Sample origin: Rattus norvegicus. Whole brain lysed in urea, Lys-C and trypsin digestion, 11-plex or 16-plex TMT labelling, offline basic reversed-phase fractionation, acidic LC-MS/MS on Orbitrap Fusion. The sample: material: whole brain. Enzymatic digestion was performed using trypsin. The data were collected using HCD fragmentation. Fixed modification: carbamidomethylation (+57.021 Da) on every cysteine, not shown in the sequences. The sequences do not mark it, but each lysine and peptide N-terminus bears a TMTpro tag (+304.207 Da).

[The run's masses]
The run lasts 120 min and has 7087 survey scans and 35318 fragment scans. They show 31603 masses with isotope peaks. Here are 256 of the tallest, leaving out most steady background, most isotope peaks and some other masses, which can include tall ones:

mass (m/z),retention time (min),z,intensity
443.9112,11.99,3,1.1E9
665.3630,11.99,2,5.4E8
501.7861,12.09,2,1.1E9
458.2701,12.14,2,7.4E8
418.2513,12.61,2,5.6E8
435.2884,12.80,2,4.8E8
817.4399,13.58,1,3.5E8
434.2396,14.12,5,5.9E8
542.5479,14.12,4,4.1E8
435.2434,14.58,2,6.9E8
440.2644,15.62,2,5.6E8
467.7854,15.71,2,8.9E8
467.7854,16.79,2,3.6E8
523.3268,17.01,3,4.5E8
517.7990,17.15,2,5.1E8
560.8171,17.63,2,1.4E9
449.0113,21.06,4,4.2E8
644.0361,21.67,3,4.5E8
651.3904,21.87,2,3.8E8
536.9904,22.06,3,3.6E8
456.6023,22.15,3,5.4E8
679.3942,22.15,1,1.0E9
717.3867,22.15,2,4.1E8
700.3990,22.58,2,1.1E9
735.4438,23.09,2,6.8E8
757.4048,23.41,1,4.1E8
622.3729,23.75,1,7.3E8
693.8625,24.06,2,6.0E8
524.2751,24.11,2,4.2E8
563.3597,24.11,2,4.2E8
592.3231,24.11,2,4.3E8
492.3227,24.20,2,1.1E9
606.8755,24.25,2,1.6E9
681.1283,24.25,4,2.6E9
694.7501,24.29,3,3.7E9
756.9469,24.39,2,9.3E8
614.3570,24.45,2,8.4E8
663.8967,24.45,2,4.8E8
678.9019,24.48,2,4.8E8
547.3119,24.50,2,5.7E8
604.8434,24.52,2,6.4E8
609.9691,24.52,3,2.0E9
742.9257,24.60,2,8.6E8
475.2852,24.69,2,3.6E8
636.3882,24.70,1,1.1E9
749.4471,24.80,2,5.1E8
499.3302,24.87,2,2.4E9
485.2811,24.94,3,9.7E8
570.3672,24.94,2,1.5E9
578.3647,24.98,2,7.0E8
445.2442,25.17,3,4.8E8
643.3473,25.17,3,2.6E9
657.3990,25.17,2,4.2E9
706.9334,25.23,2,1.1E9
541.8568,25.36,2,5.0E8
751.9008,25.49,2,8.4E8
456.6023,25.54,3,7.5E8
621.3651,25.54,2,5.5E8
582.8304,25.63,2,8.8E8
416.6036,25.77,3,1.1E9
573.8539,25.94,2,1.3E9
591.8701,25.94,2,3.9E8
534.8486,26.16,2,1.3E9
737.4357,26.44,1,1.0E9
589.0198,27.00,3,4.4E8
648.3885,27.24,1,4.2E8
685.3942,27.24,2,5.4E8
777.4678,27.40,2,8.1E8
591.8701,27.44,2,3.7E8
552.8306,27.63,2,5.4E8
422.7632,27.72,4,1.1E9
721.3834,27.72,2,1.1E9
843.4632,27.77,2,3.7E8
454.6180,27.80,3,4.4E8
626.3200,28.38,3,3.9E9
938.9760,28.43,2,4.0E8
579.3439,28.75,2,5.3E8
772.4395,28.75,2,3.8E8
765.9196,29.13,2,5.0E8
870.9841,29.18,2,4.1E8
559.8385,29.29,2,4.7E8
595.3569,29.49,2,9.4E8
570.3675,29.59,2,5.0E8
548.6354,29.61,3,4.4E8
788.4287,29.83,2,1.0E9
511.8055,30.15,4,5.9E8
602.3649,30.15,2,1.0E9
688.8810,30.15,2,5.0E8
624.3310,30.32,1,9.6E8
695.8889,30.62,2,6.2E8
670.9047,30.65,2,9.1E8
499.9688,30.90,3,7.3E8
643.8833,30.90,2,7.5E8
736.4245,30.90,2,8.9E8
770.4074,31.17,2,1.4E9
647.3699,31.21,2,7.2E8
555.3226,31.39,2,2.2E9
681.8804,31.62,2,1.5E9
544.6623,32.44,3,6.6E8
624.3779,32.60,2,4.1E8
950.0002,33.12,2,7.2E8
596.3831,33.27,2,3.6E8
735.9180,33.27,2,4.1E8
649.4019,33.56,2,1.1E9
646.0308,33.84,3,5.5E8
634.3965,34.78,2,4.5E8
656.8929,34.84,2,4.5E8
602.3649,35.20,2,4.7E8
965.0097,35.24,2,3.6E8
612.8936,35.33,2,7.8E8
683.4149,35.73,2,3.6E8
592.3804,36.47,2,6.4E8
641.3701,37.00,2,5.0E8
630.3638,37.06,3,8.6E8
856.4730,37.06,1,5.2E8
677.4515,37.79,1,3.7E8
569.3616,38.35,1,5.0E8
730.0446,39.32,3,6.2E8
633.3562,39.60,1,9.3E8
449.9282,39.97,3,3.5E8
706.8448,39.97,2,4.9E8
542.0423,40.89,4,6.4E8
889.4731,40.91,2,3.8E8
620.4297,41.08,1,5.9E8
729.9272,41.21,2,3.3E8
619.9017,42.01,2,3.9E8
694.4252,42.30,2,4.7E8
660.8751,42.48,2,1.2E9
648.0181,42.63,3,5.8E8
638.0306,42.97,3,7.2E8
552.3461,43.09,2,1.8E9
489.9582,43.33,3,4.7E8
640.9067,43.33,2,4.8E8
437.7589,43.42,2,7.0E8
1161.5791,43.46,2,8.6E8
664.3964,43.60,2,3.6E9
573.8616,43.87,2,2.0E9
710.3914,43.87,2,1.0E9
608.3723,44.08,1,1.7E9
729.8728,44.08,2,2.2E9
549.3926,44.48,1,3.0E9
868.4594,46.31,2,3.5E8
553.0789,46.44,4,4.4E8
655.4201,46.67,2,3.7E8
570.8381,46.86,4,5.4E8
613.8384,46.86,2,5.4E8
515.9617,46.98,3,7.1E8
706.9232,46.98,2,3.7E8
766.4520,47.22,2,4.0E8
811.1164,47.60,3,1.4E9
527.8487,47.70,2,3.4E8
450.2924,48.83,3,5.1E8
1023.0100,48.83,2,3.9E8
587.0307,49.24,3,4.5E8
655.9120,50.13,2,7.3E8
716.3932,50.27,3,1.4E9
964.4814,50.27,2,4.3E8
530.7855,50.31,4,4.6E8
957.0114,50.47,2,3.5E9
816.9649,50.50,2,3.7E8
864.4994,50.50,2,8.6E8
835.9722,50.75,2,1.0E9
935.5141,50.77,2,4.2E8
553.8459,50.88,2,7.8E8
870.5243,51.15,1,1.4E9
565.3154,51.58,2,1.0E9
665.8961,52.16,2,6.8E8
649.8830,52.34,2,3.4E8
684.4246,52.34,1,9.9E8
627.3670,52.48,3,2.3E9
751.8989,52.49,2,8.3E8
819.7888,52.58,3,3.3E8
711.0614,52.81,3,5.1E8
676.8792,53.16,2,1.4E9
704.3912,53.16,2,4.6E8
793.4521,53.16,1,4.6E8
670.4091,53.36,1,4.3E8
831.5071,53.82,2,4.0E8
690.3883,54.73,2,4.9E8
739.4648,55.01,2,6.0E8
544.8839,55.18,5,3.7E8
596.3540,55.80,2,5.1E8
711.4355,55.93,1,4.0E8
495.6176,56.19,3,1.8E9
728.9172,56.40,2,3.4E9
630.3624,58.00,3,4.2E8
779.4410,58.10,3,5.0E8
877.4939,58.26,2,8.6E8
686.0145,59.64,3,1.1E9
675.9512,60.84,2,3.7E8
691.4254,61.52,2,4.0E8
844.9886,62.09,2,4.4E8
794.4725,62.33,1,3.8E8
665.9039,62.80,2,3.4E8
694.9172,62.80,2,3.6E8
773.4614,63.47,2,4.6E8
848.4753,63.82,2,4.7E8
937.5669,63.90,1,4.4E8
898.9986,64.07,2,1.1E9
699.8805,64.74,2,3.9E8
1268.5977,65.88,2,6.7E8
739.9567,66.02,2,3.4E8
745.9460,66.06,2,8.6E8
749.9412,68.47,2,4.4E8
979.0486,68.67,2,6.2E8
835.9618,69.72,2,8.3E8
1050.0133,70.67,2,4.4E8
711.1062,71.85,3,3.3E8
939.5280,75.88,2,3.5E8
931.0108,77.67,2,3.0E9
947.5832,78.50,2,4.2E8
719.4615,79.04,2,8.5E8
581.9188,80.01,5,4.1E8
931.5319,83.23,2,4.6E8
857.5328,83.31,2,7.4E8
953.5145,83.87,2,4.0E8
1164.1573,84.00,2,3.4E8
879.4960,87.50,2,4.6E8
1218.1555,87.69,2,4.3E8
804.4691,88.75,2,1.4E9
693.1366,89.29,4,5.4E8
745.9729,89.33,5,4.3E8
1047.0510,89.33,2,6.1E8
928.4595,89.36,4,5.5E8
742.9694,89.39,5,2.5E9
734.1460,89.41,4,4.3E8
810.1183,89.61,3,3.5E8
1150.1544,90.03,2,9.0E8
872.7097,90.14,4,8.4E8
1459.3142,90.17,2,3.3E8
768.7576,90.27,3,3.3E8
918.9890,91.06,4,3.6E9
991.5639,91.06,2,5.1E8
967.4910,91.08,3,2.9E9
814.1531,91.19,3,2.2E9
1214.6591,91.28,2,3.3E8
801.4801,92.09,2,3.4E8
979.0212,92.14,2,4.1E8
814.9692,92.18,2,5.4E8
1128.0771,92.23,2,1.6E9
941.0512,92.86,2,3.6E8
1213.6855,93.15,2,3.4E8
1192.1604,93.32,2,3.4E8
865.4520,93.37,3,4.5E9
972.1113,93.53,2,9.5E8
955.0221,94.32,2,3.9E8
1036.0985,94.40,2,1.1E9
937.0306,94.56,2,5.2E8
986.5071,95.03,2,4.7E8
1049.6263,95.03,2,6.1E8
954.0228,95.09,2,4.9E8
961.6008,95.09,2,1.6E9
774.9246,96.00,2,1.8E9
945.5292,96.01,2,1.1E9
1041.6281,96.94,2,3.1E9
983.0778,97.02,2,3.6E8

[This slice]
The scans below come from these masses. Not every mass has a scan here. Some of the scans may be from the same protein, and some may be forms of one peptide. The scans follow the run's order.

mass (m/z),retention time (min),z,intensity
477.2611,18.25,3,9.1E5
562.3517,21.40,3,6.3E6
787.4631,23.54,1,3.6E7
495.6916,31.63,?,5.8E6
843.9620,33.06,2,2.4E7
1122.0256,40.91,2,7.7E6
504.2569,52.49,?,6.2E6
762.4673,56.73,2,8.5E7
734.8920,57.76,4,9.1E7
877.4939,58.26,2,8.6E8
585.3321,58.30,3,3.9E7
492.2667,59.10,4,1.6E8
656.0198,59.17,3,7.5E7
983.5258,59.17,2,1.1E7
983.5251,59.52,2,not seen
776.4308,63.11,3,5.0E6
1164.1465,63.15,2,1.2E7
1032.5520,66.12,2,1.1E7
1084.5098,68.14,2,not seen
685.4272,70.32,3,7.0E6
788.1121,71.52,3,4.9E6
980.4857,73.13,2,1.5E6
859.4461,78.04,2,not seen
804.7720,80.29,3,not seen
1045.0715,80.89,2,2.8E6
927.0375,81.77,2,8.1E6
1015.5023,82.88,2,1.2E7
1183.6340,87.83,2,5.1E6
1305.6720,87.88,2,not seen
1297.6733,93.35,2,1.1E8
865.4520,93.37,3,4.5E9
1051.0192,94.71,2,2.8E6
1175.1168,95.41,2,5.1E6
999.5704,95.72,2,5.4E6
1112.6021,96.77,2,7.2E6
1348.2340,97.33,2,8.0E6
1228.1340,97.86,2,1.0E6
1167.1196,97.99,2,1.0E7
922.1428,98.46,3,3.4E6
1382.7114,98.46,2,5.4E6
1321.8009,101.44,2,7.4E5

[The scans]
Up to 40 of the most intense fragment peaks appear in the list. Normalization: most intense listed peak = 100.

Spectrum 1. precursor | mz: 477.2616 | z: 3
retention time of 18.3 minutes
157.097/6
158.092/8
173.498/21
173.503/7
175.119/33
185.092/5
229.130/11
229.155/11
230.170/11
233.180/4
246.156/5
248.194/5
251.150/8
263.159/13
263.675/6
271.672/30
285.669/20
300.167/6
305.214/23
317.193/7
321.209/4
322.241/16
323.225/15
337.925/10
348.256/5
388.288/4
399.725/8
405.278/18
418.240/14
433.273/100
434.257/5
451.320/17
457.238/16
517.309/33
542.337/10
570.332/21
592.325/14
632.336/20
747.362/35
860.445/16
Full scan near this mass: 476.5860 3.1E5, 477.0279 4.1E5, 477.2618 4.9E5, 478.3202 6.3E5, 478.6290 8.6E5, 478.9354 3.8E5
Call: QHLDDVTAAR
P(correct): 99%
Interpreted peaks: y1-17 158.092, y1 175.119, y2-17 229.130, y2 246.156, internal-HL 251.150, b2^2+ 285.669, y3-17 300.167, cleaved tag 305.214, y3 317.193, b4^2+ 399.725, a1 405.278, y4 418.240, b1 433.273, b5^2+ 457.238, y5 517.309, a2 542.337, b2 570.332, y6 632.336, y7 747.362, y8 860.445

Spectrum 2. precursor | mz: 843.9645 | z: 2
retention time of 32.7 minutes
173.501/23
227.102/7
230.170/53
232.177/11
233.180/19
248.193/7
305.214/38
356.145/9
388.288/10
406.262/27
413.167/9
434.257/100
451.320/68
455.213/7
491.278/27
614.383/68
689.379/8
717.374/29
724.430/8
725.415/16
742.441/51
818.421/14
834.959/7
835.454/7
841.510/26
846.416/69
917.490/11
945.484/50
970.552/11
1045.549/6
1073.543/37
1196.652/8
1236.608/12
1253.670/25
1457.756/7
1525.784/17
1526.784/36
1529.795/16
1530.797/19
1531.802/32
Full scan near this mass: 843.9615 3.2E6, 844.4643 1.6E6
Call: EGPEEVQYK
P(correct): 99%
Interpreted peaks: internal-PE 227.102, cleaved tag 305.214, internal-PEE 356.145, a1 406.262, internal-GPEE 413.167, b1 434.257, y1 451.320, internal-PEEV 455.213, b2 491.278, y2 614.383, a4 689.379, b4 717.374, y3-18 724.430, y3-17 725.415, y3 742.441, a5 818.421, precursor-18^2+ 834.959, precursor-17^2+ 835.454, y4 841.510, b5 846.416, a6 917.490, b6 945.484, y5 970.552, a7 1045.549, b7 1073.543, y7 1196.652, b8 1236.608, y8 1253.670

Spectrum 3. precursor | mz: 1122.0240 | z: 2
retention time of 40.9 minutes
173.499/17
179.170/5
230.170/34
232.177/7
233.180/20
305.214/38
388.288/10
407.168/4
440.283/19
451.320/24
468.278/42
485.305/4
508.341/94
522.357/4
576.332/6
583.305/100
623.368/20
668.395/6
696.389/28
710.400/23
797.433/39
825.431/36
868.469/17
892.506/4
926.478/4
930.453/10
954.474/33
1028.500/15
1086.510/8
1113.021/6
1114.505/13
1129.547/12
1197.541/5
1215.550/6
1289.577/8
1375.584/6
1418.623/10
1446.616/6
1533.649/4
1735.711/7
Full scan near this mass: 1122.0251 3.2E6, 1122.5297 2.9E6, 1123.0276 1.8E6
Call: YDLEECTCASSDGK
P(correct): 99%
Interpreted peaks: cleaved tag 305.214, a1 440.283, y1 451.320, b1 468.278, y2 508.341, b2 583.305, y3 623.368, a3 668.395, b3 696.389, y4 710.400, y5 797.433, b4 825.431, y6 868.469, a5 926.478, b5 954.474, y7 1028.500, a6 1086.510, precursor-18^2+ 1113.021, b6 1114.505, y8 1129.547, b7-18 1197.541, b7 1215.550, y9 1289.577, b8 1375.584, y10 1418.623, b9 1446.616, b10 1533.649, b12 1735.711

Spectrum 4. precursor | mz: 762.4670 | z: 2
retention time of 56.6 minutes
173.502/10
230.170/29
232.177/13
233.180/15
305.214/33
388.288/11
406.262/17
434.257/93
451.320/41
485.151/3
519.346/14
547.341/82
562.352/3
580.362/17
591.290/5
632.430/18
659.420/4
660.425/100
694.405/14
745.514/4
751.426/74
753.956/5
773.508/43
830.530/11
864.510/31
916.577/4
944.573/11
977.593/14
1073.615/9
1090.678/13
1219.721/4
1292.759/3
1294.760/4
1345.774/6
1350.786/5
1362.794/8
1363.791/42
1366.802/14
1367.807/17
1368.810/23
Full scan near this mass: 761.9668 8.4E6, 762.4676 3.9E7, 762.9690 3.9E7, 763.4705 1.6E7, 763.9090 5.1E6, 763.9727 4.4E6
Call: ELLIGNEK
P(correct): 99%
Interpreted peaks: cleaved tag 305.214, a1 406.262, b1 434.257, y1 451.320, a2 519.346, b2 547.341, y2-18 562.352, y2 580.362, a3 632.430, b3 660.425, y3 694.405, a4 745.514, y4 751.426, precursor-17^2+ 753.956, b4 773.508, b5 830.530, y5 864.510, a6 916.577, b6 944.573, y6 977.593, b7 1073.615, y7 1090.678

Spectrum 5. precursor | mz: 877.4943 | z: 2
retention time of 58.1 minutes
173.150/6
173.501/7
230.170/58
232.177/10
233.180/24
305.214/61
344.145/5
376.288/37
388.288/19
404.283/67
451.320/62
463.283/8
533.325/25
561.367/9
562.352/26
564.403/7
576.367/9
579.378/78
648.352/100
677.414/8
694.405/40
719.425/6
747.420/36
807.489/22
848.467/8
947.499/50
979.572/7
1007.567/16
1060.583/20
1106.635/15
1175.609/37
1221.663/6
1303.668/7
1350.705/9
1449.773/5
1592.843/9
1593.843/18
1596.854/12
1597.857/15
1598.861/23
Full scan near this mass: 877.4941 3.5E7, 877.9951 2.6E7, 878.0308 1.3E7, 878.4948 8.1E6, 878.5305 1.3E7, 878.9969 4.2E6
Call: VEDVEALDQK
P(correct): 99%
Interpreted peaks: cleaved tag 305.214, internal-EDV 344.145, a1 376.288, b1 404.283, y1 451.320, b2 533.325, y2-18 561.367, y2-17 562.352, y2 579.378, b3 648.352, y3 694.405, a4 719.425, b4 747.420, y4 807.489, b6 947.499, y6 1007.567, b7 1060.583, y7 1106.635, b8 1175.609, y8 1221.663, b9 1303.668, y9 1350.705

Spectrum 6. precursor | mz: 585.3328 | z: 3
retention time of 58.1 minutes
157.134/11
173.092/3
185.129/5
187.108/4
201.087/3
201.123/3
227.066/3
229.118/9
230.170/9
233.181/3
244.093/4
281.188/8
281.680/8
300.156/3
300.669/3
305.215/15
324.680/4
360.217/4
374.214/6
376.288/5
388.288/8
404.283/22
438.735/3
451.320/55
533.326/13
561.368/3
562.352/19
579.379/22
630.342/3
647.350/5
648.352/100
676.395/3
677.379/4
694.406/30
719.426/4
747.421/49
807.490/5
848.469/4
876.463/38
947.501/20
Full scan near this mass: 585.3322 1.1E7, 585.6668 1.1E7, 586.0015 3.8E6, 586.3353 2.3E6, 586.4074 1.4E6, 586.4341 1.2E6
The same neutral mass as scan 5, at another charge and at about the same time. The peaks in common include that scan's b2, b3, b4, b6, y1, y2, y3 and y4.
Call: VEDVEALDQK
P(correct): 99%
Interpreted peaks: internal-AL-28 157.134, internal-EA-28 173.092, internal-AL 185.129, internal-EA 201.087, internal-VE-28 201.123, internal-VE 229.118, internal-DQ 244.093, y2-17^2+ 281.680, internal-VEA 300.156, cleaved tag 305.215, a1 376.288, b1 404.283, y1 451.320, b2 533.326, y2-18 561.368, y2-17 562.352, y2 579.379, b3-18 630.342, b3 648.352, y3-18 676.395, y3-17 677.379, y3 694.406, a4 719.426, b4 747.421, y4 807.490, a5 848.469, b5 876.463, b6 947.501

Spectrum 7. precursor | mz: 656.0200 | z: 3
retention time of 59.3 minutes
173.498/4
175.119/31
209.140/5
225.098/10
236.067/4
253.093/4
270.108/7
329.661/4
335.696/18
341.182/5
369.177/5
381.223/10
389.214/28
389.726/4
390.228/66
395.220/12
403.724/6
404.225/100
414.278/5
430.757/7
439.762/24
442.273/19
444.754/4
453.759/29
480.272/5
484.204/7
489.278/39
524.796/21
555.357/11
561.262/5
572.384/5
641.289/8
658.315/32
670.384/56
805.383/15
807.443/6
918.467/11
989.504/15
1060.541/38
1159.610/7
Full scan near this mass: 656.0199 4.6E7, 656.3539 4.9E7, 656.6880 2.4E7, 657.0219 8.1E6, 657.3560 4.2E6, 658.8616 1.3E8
Call: HLDHVAALFPGDVDR
P(correct): 99%
Interpreted peaks: y1 175.119, internal-DH-28 225.098, internal-DH 253.093, internal-PGD 270.108, y6^2+ 329.661, b3^2+ 335.696, internal-PGDV 369.177, y3 389.214, b4-18^2+ 395.220, b4^2+ 404.225, a1 414.278, b1 442.273, b5-18^2+ 444.754, b5^2+ 453.759, b6-18^2+ 480.272, internal-PGDVD 484.204, b6^2+ 489.278, b7^2+ 524.796, b2 555.357, y5 561.262, y6-17 641.289, y6 658.315, b3 670.384, y7 805.383, b4 807.443, y8 918.467, y9 989.504, y10 1060.541, y11 1159.610

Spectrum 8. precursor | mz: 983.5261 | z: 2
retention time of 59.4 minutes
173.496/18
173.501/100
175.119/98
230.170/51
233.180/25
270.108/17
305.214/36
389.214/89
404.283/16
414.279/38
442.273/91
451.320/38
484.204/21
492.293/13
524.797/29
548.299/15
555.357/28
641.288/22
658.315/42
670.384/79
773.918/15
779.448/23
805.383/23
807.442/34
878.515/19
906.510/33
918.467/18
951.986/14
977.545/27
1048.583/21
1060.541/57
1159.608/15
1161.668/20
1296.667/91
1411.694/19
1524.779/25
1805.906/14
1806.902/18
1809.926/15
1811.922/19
The same neutral mass as scan 7, at another charge and at about the same time. Recurring here: that scan's b7^2+, y1, y3, y6, y7, y8, y10 and y11.
Call: HLDHVAALFPGDVDR
P(correct): 99%
Interpreted peaks: y1 175.119, internal-PGD 270.108, cleaved tag 305.214, y3 389.214, a1 414.279, b1 442.273, internal-PGDVD 484.204, b7^2+ 524.797, b2 555.357, y6-17 641.288, y6 658.315, b3 670.384, a4 779.448, y7 805.383, b4 807.442, a5 878.515, b5 906.510, y8 918.467, b6 977.545, b7 1048.583, y10 1060.541, y11 1159.608, b8 1161.668, y12 1296.667, y13 1411.694, y14 1524.779

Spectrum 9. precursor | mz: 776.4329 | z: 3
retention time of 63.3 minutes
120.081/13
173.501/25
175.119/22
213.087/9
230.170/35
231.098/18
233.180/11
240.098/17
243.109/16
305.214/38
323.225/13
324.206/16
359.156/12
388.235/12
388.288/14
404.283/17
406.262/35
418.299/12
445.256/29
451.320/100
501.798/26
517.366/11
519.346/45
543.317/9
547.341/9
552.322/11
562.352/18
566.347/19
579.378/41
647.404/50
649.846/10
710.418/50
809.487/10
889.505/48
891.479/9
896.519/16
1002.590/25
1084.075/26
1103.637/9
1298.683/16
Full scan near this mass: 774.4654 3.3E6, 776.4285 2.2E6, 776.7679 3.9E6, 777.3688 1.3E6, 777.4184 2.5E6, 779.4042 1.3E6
Call: TIQQNITEQASVMQK
P(correct): 99%
Interpreted peaks: internal-TE-18 213.087, internal-TE 231.098, internal-QN 243.109, cleaved tag 305.214, internal-TEQ 359.156, b1 406.262, y1 451.320, b2 519.346, y2-17 562.352, y2 579.378, b3 647.404, y3 710.418, y4 809.487, b5 889.505, y5 896.519, b6 1002.590, b7 1103.637

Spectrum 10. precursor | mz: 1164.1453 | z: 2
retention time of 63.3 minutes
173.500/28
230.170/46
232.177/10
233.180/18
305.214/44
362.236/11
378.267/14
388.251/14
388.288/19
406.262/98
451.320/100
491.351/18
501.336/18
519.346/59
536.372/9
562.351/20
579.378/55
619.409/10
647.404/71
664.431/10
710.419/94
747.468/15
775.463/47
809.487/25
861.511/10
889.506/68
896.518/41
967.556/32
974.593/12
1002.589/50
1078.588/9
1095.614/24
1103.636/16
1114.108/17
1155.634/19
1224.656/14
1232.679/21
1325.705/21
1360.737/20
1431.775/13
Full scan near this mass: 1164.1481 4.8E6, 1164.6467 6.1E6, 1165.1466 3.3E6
The same neutral mass as scan 9, in a different charge state and at about the same time. The peaks in common include scan 9's b5, b6, b7, y1, y2, y3, y4 and y5.
Call: TIQQNITEQASVMQK
P(correct): 99%
Interpreted peaks: cleaved tag 305.214, a1 378.267, b1 406.262, y1 451.320, a2 491.351, b2-18 501.336, b2 519.346, y2-17 562.351, y2 579.378, a3 619.409, b3 647.404, y3 710.419, a4 747.468, b4 775.463, y4 809.487, a5 861.511, b5 889.506, y5 896.518, y6 967.556, a6 974.593, b6 1002.589, y7-17 1078.588, y7 1095.614, b7 1103.636, precursor-17^2+ 1155.634, y8 1224.656, b8 1232.679, y9 1325.705, b9 1360.737, b10 1431.775

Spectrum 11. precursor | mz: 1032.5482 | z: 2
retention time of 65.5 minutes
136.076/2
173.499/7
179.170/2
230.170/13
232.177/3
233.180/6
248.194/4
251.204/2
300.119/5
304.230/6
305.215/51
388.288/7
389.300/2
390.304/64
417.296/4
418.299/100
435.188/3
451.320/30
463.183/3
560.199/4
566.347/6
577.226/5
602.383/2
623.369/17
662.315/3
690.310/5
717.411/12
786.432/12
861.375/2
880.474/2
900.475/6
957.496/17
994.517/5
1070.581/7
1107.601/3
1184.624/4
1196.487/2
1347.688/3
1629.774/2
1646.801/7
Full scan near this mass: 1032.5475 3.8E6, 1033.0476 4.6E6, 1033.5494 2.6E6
Call: IPSDYNLGNYGDK
P(correct): 99%
Interpreted peaks: immonium Y 136.076, internal-PSD 300.119, cleaved tag 305.215, a1 390.304, b1 418.299, y1 451.320, internal-PSDY 463.183, y2 566.347, internal-PSDYN 577.226, b3 602.383, y3 623.369, internal-PSDYNL 690.310, b4 717.411, y4 786.432, b5 880.474, y5 900.475, y6 957.496, b6 994.517, y7 1070.581, b7 1107.601, y8 1184.624, y9 1347.688, y12-17 1629.774, y12 1646.801

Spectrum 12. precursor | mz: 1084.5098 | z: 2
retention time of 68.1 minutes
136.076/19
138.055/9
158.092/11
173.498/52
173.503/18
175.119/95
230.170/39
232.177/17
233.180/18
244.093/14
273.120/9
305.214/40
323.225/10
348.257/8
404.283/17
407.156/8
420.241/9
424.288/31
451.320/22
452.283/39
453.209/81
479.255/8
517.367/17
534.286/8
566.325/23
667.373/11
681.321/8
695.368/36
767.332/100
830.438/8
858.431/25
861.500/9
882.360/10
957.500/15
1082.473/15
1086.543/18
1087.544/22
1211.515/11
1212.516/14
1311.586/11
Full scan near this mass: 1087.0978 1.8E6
Call: FNEYVEVTDAQDYDR
P(correct): 99%
Interpreted peaks: immonium Y 136.076, y1-17 158.092, y1 175.119, internal-NE 244.093, y2-17 273.120, cleaved tag 305.214, internal-NEY 407.156, a1 424.288, b1 452.283, y3 453.209, b2 566.325, a3 667.373, b3 695.368, y6 767.332, a4 830.438, b4 858.431, y7 882.360, b5 957.500, y9 1082.473, b6 1086.543, b6 isotope 1087.544, y10 1211.515, y10 isotope 1212.516

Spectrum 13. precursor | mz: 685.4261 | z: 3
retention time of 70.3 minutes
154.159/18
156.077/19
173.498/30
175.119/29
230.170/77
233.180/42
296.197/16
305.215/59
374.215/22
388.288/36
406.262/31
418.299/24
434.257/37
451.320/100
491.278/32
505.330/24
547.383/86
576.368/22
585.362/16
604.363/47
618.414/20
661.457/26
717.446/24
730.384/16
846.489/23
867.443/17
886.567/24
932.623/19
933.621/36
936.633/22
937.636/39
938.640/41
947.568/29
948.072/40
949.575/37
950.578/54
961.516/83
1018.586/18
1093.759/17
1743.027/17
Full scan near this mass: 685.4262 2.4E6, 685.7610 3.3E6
Call: EGILEDPLKK
P(correct): 99%
Interpreted peaks: cleaved tag 305.215, a1 406.262, b1 434.257, y1 451.320, b2 491.278, y4^2+ 547.383, a3 576.368, b3 604.363, b4 717.446, b5 846.489, b6 961.516, y4 1093.759

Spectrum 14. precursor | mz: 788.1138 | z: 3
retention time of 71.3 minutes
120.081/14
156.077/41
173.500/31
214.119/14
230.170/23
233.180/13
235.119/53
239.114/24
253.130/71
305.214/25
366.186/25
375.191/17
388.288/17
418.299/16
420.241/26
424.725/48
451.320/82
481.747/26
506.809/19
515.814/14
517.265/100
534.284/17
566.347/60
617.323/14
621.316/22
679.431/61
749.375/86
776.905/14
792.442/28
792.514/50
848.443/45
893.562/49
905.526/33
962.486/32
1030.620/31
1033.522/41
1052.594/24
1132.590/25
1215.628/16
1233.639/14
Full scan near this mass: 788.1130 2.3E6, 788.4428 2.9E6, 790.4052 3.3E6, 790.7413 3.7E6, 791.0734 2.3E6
Call: DNSQVNAVTVHTLLDK
P(correct): 99%
Interpreted peaks: internal-VN 214.119, internal-HT 239.114, cleaved tag 305.214, b1 420.241, y1 451.320, y6-18^2+ 506.809, y6^2+ 515.814, b2 534.284, y2 566.347, b3 621.316, y3 679.431, b4 749.375, b12-18^2+ 776.905, y4 792.514, b5 848.443, y5 893.562, b6 962.486, y6 1030.620, b7 1033.522, b8 1132.590, b9-18 1215.628, b9 1233.639

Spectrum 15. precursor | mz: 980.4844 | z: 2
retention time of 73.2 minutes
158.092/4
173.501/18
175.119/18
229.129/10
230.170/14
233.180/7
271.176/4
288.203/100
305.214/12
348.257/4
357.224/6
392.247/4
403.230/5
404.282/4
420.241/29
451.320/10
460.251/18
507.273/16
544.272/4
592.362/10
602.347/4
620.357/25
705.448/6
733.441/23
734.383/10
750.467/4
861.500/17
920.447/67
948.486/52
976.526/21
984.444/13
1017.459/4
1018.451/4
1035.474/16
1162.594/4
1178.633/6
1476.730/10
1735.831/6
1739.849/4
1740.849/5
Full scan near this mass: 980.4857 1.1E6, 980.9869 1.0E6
Call: DSLLQDGEFTM[+15.9949]DLR
P(correct): 99%
Interpreted peaks: y1-17 158.092, y1 175.119, y2-17 271.176, y2 288.203, cleaved tag 305.214, a1 392.247, y3 403.230, b1 420.241, b2 507.273, a3 592.362, b3-18 602.347, b3 620.357, a4 705.448, b4 733.441, y6-64 734.383, b5 861.500, y8-64 920.447, precursor-64^2+ 948.486, b6 976.526, y8 984.444, y9-64 1035.474, b8 1162.594, y13-64 1476.730

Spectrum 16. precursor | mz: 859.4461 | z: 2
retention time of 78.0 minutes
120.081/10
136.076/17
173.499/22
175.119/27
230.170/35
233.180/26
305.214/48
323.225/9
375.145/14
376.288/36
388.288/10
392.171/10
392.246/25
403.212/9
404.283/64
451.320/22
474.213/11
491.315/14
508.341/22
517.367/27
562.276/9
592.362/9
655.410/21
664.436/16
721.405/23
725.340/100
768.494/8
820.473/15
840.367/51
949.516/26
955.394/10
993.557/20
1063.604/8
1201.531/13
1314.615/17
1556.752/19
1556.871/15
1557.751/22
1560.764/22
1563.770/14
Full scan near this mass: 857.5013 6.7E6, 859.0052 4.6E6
Call: VIFVDDYAVGCR
P(correct): 99%
Interpreted peaks: immonium F 120.081, immonium Y 136.076, y1 175.119, cleaved tag 305.214, y3-17 375.145, a1 376.288, y3 392.171, b1 404.283, y4-17 474.213, b2 517.367, y5 562.276, b3 664.436, y6 725.340, y7 840.367, y8 955.394, b6 993.557, y10 1201.531, y11 1314.615

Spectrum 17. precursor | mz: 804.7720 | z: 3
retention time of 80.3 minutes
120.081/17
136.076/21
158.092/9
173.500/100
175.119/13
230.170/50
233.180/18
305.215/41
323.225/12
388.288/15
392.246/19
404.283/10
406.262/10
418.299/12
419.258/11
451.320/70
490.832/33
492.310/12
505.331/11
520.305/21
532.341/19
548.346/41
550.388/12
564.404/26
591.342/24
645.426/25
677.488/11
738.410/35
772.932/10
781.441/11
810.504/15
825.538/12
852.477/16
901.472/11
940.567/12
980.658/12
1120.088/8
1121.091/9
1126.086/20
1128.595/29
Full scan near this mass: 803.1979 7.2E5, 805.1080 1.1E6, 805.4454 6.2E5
Call: SGAAFYATEDDRFILK
P(correct): 99%
Interpreted peaks: immonium F 120.081, immonium Y 136.076, cleaved tag 305.215, b1 392.246, y1 451.320, y5^2+ 490.832, a3 492.310, b3 520.305, y6^2+ 548.346, y2 564.404, b4 591.342, y3 677.488, b5 738.410, b6 901.472, y5 980.658

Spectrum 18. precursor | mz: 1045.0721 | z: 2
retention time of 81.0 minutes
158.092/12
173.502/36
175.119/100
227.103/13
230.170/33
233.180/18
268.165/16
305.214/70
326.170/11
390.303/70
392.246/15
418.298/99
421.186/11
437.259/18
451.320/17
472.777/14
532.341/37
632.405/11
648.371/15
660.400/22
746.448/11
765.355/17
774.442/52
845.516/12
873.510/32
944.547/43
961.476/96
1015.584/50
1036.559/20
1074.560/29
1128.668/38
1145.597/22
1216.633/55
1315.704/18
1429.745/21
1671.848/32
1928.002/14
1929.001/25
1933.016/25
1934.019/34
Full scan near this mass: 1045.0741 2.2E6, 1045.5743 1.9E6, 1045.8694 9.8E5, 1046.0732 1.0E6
Call: INQNVAALPVASSVMDR
P(correct): 99%
Interpreted peaks: y1-17 158.092, y1 175.119, internal-PVA 268.165, cleaved tag 305.214, a1 390.303, b1 418.298, y3 421.186, b2 532.341, a3 632.405, b3 660.400, a4 746.448, y7 765.355, b4 774.442, a5 845.516, b5 873.510, b6 944.547, y9 961.476, b7 1015.584, precursor-17^2+ 1036.559, y10 1074.560, b8 1128.668, y11 1145.597, y12 1216.633, y13 1315.704, y14 1429.745, y16 1671.848

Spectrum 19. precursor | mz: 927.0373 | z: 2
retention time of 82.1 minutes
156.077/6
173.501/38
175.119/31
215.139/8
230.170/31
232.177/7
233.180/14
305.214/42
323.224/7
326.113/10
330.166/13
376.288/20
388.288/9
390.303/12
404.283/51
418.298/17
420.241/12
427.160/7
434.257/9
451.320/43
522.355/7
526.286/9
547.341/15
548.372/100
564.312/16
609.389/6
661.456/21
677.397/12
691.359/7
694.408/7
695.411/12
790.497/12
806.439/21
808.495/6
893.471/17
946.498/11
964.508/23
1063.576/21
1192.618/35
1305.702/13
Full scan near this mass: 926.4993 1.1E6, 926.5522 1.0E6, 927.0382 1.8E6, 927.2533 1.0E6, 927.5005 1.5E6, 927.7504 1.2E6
Call: VCLESAVELPK
P(correct): 99%
Interpreted peaks: cleaved tag 305.214, internal-LES 330.166, a1 376.288, b1 404.283, y1 451.320, y2 548.372, b2 564.312, y3 661.456, b3 677.397, y4 790.497, b4 806.439, b5 893.471, b6-18 946.498, b6 964.508, b7 1063.576, b8 1192.618, b9 1305.702

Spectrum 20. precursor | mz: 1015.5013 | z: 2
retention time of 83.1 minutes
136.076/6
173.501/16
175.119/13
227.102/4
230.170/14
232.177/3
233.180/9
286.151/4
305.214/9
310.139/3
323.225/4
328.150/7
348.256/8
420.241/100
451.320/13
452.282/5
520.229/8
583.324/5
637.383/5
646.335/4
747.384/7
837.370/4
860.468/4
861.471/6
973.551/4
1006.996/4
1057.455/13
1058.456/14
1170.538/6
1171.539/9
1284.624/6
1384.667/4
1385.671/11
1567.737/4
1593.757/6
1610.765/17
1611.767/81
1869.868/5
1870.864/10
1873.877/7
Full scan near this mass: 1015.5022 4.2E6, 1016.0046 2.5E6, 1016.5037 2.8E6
Call: DPETLLGYSMVGCQR
P(correct): 99%
Interpreted peaks: immonium Y 136.076, y1 175.119, internal-PE 227.102, y2-17 286.151, cleaved tag 305.214, internal-PET-18 310.139, internal-PET 328.150, b1 420.241, y4 520.229, b3 646.335, b4 747.384, y7 837.370, b5 860.468, b6 973.551, precursor-17^2+ 1006.996, y9 1057.455, y9 isotope 1058.456, y10 1170.538, y12 1384.667, y14 1610.765

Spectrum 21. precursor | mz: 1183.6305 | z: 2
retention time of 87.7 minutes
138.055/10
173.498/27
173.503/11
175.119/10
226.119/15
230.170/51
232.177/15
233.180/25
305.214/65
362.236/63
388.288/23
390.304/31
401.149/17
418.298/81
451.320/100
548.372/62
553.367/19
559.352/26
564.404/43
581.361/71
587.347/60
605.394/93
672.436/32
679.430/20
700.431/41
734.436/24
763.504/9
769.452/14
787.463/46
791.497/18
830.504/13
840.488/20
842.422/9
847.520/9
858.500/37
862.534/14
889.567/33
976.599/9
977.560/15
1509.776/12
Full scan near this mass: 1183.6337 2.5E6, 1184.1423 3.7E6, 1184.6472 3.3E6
Call: GPQISAPGMDFNLEGPK
P(correct): 99%
Interpreted peaks: internal-PQ 226.119, cleaved tag 305.214, b1 362.236, internal-PGMD 401.149, y1 451.320, y2 548.372, a3 559.352, b3 587.347, y3 605.394, a4 672.436, b4 700.431, y4 734.436, b5-18 769.452, b5 787.463, a6 830.504, b6-18 840.488, y5 847.520, b6 858.500

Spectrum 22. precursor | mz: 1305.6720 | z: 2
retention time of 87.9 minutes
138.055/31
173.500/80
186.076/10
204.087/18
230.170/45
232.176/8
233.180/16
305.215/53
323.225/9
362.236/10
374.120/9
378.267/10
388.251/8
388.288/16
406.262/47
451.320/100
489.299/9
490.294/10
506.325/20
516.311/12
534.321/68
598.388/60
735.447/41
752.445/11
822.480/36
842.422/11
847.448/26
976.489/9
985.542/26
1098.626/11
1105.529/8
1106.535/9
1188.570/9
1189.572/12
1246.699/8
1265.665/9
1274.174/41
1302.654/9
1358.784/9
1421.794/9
Call: TQPTDEEM[+15.9949]LFIYSHFK
P(correct): 99%
Interpreted peaks: cleaved tag 305.215, internal-DEE 374.120, a1 378.267, b1 406.262, y1 451.320, a2 506.325, b2-18 516.311, b2 534.321, y2 598.388, y3 735.447, y4 822.480, b5 847.448, b6 976.489, y5 985.542, y6 1098.626, b7 1105.529, b7 isotope 1106.535, b8-64 1188.570, b8-64 isotope 1189.572, y8 1358.784

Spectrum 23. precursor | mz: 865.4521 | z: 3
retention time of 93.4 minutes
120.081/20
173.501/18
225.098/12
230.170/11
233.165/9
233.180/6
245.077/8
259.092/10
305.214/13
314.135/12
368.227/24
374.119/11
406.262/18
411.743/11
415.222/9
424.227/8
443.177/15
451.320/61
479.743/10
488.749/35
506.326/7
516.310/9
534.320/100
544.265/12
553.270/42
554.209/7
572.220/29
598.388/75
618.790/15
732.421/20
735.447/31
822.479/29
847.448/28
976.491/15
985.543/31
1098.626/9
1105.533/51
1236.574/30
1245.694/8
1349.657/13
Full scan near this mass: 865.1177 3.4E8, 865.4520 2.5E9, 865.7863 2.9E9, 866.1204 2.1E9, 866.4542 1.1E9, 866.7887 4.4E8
Compared with scan 22, this peptide measures about 15.99 Da lighter. Shared peaks include scan 22's b6, b7, y1, y2, y3, y4, y5 and y6.
Call: TQPTDEEMLFIYSHFK
P(correct): 99%
Interpreted peaks: immonium F 120.081, internal-SH 225.098, internal-DE 245.077, internal-EE 259.092, cleaved tag 305.214, internal-PTD 314.135, y3^2+ 368.227, internal-DEE 374.119, b1 406.262, y4^2+ 411.743, internal-PTDE 443.177, y1 451.320, a2 506.326, b2-18 516.310, b2 534.320, internal-PTDEE 572.220, y2 598.388, b4 732.421, y3 735.447, y4 822.479, b5 847.448, b6 976.491, y5 985.543, y6 1098.626, b7 1105.533, b8 1236.574, y7 1245.694, b9 1349.657

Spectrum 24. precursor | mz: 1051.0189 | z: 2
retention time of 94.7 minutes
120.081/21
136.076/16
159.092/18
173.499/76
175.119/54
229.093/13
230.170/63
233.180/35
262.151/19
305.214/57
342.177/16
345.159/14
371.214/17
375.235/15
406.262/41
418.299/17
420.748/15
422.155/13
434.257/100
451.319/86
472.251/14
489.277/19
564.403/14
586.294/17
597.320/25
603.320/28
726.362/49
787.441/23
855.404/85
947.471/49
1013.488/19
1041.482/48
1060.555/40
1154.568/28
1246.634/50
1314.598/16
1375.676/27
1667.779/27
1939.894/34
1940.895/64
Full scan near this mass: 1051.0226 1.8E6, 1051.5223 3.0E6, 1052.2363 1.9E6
Call: EYEEWICAINNISR
P(correct): 99%
Interpreted peaks: immonium Y 136.076, immonium W 159.092, y1 175.119, internal-NN 229.093, y2 262.151, cleaved tag 305.214, internal-INN 342.177, internal-ICA 345.159, y3 375.235, a1 406.262, internal-YEE 422.155, b1 434.257, y4-17 472.251, y4 489.277, y5-17 586.294, b2 597.320, y5 603.320, b3 726.362, y7 787.441, b4 855.404, y8 947.471, a5 1013.488, b5 1041.482, y9 1060.555, b6 1154.568, y10 1246.634, b7 1314.598, y11 1375.676, y13 1667.779

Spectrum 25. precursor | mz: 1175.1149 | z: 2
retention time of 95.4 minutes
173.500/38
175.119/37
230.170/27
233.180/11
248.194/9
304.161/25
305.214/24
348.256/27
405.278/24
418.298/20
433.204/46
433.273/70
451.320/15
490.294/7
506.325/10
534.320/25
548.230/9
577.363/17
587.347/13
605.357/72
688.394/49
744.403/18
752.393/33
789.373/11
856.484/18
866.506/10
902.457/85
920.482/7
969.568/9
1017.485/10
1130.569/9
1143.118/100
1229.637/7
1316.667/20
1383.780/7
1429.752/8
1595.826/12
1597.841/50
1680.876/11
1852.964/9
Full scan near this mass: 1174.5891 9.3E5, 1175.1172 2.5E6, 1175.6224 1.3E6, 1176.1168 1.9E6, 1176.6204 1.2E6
Call: QTAM[+15.9949]PAISVLDLLQDEER
P(correct): 99%
Interpreted peaks: y1 175.119, y2 304.161, cleaved tag 305.214, a1 405.278, y3 433.204, b1 433.273, a2 506.325, b2 534.320, y4 548.230, a3 577.363, b3-18 587.347, b3 605.357, b4-64 688.394, b4 752.393, y6 789.373, b6-64 856.484, y7 902.457, b6 920.482, b7-64 969.568, y8 1017.485, y9 1130.569, precursor-64^2+ 1143.118, y10 1229.637, y11 1316.667, b11-64 1383.780, y12 1429.752, y14 1597.841, y15-64 1680.876, y17-64 1852.964

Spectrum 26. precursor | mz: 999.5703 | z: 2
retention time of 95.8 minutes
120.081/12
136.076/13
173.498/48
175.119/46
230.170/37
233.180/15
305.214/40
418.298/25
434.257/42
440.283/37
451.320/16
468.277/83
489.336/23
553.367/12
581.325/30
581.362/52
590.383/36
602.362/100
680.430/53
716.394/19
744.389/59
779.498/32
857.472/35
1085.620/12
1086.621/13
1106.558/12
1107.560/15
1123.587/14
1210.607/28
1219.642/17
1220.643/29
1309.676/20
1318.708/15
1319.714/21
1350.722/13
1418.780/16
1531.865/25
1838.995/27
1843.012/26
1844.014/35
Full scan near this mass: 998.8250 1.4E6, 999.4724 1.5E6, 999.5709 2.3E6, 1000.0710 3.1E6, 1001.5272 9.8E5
Call: YLVVLNFQDVGLSAR
P(correct): 99%
Interpreted peaks: immonium F 120.081, immonium Y 136.076, y1 175.119, cleaved tag 305.214, a1 440.283, b1 468.277, a2 553.367, b2 581.362, y6 602.362, b3 680.430, b4 779.498, y10 1106.558, y10 isotope 1107.560, y11 1219.642, y12 1318.708, y12 isotope 1319.714

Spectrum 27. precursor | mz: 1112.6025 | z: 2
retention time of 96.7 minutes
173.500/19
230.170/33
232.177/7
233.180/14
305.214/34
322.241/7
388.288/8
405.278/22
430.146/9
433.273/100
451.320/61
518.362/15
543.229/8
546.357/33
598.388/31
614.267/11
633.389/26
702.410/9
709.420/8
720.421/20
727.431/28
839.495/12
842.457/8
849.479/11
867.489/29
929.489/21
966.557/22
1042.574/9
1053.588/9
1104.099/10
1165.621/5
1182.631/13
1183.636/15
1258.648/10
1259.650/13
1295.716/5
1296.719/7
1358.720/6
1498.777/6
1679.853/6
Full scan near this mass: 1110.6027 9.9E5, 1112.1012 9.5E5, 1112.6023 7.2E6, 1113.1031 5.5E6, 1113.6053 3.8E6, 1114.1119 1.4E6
Call: QISSFVSEISDEFK
P(correct): 99%
Interpreted peaks: cleaved tag 305.214, a1 405.278, b1 433.273, y1 451.320, a2 518.362, b2 546.357, y2 598.388, b3 633.389, b4-18 702.410, y3-18 709.420, b4 720.421, y3 727.431, a5 839.495, y4 842.457, b5-18 849.479, b5 867.489, y5 929.489, b6 966.557, y6 1042.574, b7 1053.588, precursor-17^2+ 1104.099, b8 1182.631, b8 isotope 1183.636, y8 1258.648, y8 isotope 1259.650, b9 1295.716, b9 isotope 1296.719

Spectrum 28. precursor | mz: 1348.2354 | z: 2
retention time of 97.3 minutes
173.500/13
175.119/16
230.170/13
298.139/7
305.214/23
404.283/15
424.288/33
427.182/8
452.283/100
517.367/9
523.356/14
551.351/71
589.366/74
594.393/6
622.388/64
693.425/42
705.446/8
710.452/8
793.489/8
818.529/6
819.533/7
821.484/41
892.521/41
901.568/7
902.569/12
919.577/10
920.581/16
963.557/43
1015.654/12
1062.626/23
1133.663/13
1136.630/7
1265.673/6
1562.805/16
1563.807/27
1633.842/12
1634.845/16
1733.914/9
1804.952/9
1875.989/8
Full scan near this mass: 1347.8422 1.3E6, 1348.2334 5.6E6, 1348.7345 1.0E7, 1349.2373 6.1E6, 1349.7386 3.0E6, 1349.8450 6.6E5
Call: FVAAQAAVAPAEELAFTDSLITR
P(correct): 99%
Interpreted peaks: y1 175.119, internal-PAE 298.139, cleaved tag 305.214, a1 424.288, internal-PAEE 427.182, b1 452.283, a2 523.356, b2 551.351, y5 589.366, a3 594.393, b3 622.388, b4 693.425, a5 793.489, b5 821.484, b6 892.521, b7 963.557, b8 1062.626, b9 1133.663, y10 1136.630, y11 1265.673, y14 1562.805, y14 isotope 1563.807, y15 1633.842, y15 isotope 1634.845

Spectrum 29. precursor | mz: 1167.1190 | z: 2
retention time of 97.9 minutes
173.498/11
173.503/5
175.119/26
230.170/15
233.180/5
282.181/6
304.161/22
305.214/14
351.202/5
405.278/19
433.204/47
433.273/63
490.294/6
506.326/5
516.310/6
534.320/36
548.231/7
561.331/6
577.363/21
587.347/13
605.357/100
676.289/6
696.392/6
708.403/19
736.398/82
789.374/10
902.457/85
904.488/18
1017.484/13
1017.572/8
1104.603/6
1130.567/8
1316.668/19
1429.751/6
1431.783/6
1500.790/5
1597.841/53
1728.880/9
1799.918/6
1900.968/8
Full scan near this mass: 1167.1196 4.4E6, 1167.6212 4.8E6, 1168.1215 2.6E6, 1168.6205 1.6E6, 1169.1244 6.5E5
Compared with scan 25, this peptide measures about 15.99 Da lighter. Recurring here: that scan's y4, y6, y7, y8, y9, y11, y12 and y14. Shifted by that mass: that scan's b4 to 736.398, b6 to 904.488.
Call: QTAMPAISVLDLLQDEER
P(correct): 99%
Interpreted peaks: y1 175.119, internal-PAI 282.181, y2 304.161, cleaved tag 305.214, a1 405.278, y3 433.204, b1 433.273, a2 506.326, b2-18 516.310, b2 534.320, y4 548.231, a3 577.363, b3-18 587.347, b3 605.357, y5 676.289, a4 708.403, b4 736.398, y6 789.374, y7 902.457, b6 904.488, y8 1017.484, b7 1017.572, b8 1104.603, y9 1130.567, y11 1316.668, y12 1429.751, b11 1431.783, y13 1500.790, y14 1597.841, y15 1728.880, y16 1799.918, y17 1900.968

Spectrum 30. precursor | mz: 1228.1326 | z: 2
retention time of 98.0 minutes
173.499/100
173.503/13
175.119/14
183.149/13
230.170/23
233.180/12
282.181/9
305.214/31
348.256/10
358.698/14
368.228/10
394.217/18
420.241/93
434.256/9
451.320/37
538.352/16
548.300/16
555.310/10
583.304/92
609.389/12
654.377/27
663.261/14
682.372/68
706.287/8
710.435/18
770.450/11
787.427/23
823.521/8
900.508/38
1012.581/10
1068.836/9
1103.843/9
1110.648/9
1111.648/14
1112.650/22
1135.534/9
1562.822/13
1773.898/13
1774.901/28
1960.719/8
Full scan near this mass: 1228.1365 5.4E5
Call: DYVPDTYADVIEALSNPIR
P(correct): 90%
Interpreted peaks: y1 175.119, cleaved tag 305.214, y3-17 368.228, b1 420.241, a2 555.310, b2 583.304, a3 654.377, internal-PDTYAD 663.261, b3 682.372, y7 770.450, y9 1012.581, y10 1111.648, y16 1773.898

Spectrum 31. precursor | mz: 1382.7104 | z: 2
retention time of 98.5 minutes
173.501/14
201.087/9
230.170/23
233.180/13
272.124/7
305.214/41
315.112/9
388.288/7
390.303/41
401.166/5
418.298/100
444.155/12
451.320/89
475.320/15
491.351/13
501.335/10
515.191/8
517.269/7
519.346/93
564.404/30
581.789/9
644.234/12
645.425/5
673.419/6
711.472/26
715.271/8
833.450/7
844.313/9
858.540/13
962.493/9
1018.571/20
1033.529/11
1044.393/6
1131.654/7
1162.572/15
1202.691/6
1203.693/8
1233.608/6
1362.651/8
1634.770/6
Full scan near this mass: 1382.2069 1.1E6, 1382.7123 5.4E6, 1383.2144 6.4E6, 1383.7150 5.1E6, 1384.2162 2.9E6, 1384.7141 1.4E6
Call: LTPGCEAEAEAEAICFFIK
P(correct): 99%
Interpreted peaks: internal-EA 201.087, internal-AEA 272.124, cleaved tag 305.214, internal-PGC 315.112, a1 390.303, internal-EAEA 401.166, b1 418.298, internal-PGCE 444.155, y1 451.320, a2 491.351, b2-18 501.335, internal-PGCEA 515.191, b2 519.346, y2 564.404, internal-PGCEAE 644.234, a4 645.425, b4 673.419, y3 711.472, b5 833.450, y4 858.540, b6 962.493, y5 1018.571, b7 1033.529, y6 1131.654, b8 1162.572, y7 1202.691, y7 isotope 1203.693, b9 1233.608, b10 1362.651

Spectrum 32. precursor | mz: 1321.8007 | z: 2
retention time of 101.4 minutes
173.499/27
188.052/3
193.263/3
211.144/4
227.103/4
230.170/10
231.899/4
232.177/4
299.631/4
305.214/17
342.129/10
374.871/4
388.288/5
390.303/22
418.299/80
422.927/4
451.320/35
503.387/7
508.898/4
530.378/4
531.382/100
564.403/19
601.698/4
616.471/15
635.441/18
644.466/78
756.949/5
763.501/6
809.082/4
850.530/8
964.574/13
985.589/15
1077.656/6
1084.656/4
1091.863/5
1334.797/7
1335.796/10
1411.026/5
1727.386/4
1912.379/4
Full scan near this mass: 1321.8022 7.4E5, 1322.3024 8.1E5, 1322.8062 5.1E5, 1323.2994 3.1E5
Call: LLLPEDPLISGLLNSQALK
P(correct): 99%
Interpreted peaks: internal-LP 211.144, internal-PE 227.103, cleaved tag 305.214, internal-PED 342.129, a1 390.303, b1 418.299, y1 451.320, a2 503.387, b2 531.382, y2 564.403, a3 616.471, y3 635.441, b3 644.466, y4 763.501, y5 850.530, y6 964.574, b6 985.589, y7 1077.656, y10 1334.797, y10 isotope 1335.796

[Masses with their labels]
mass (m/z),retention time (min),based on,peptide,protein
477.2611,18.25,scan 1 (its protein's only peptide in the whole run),QHLDDVTAAR,Polr2m (rests on one peptide)
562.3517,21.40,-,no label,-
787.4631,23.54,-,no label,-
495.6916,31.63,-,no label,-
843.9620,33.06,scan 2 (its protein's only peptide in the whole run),EGPEEVQYK,Focad (rests on one peptide)
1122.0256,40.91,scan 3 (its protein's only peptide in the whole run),YDLEECTCASSDGK,Adam10 (rests on one peptide)
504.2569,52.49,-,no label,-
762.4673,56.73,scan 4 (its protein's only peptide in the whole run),ELLIGNEK,Fga (rests on one peptide)
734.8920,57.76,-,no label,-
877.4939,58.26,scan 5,VEDVEALDQK,Pygb
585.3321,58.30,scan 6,VEDVEALDQK,Pygb
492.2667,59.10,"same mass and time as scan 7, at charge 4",HLDHVAALFPGDVDR,Pygb
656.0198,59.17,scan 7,HLDHVAALFPGDVDR,Pygb
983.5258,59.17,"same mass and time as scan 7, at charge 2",HLDHVAALFPGDVDR,Pygb
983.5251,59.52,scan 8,HLDHVAALFPGDVDR,Pygb
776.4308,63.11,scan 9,TIQQNITEQASVMQK,Vcpip1
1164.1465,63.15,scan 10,TIQQNITEQASVMQK,Vcpip1
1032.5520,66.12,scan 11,IPSDYNLGNYGDK,Lrrc7
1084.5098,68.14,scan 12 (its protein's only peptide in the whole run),FNEYVEVTDAQDYDR,Phactr4 (rests on one peptide)
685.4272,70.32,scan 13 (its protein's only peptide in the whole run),EGILEDPLKK,Zc3h13 (rests on one peptide)
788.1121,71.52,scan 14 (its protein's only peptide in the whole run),DNSQVNAVTVHTLLDK,Cavin2 (rests on one peptide)
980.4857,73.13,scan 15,DSLLQDGEFTM[+15.9949]DLR,Pfn1
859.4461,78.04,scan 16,VIFVDDYAVGCR,Birc6
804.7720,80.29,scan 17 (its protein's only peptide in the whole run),SGAAFYATEDDRFILK,Pikfyve (rests on one peptide)
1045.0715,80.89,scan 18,INQNVAALPVASSVMDR,Birc6
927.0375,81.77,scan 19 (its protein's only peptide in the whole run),VCLESAVELPK,Brcc3 (rests on one peptide)
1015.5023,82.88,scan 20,DPETLLGYSMVGCQR,Fasn
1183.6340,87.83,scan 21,GPQISAPGMDFNLEGPK,Ahnak
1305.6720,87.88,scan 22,TQPTDEEM[+15.9949]LFIYSHFK,Dbi
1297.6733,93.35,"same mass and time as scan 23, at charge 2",TQPTDEEMLFIYSHFK,Dbi
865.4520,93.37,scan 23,TQPTDEEMLFIYSHFK,Dbi
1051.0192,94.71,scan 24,EYEEWICAINNISR,Appl2
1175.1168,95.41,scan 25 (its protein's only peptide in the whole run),QTAM[+15.9949]PAISVLDLLQDEER,Afadin (A6KS85) (rests on one peptide)
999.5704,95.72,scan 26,YLVVLNFQDVGLSAR,Slc3a2
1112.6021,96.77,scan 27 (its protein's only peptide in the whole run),QISSFVSEISDEFK,Copg2 (rests on one peptide)
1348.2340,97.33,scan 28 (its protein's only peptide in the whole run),FVAAQAAVAPAEELAFTDSLITR,Rabggta (rests on one peptide)
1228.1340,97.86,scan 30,DYVPDTYADVIEALSNPIR,Plcb1
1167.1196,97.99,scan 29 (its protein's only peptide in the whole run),QTAMPAISVLDLLQDEER,Afadin (A6KS85) (rests on one peptide)
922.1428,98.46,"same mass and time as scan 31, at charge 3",LTPGCEAEAEAEAICFFIK,Fasn
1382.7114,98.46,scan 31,LTPGCEAEAEAEAICFFIK,Fasn
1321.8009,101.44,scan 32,LLLPEDPLISGLLNSQALK,Fasn

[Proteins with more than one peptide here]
- Scans 5, 6, 7 and 8: 2 peptides of Glycogen phosphorylase, brain form (Pygb, P53534). These scans cover residues 411-425 and 716-725 of its 838 residues.
- Scans 16 and 18: 2 peptides of Dual E2 ubiquitin-conjugating enzyme/E3 ubiquitin-protein ligase BIRC6 (Birc6, A0A0G2JZ53). These scans cover residues 186-197 and 302-318 of its 4949 residues.
- Scans 20, 31 and 32: 3 peptides of Fatty acid synthase (Fasn, P12785). These scans cover residues 123-137, 1202-1220 and 2349-2367 of its 2505 residues.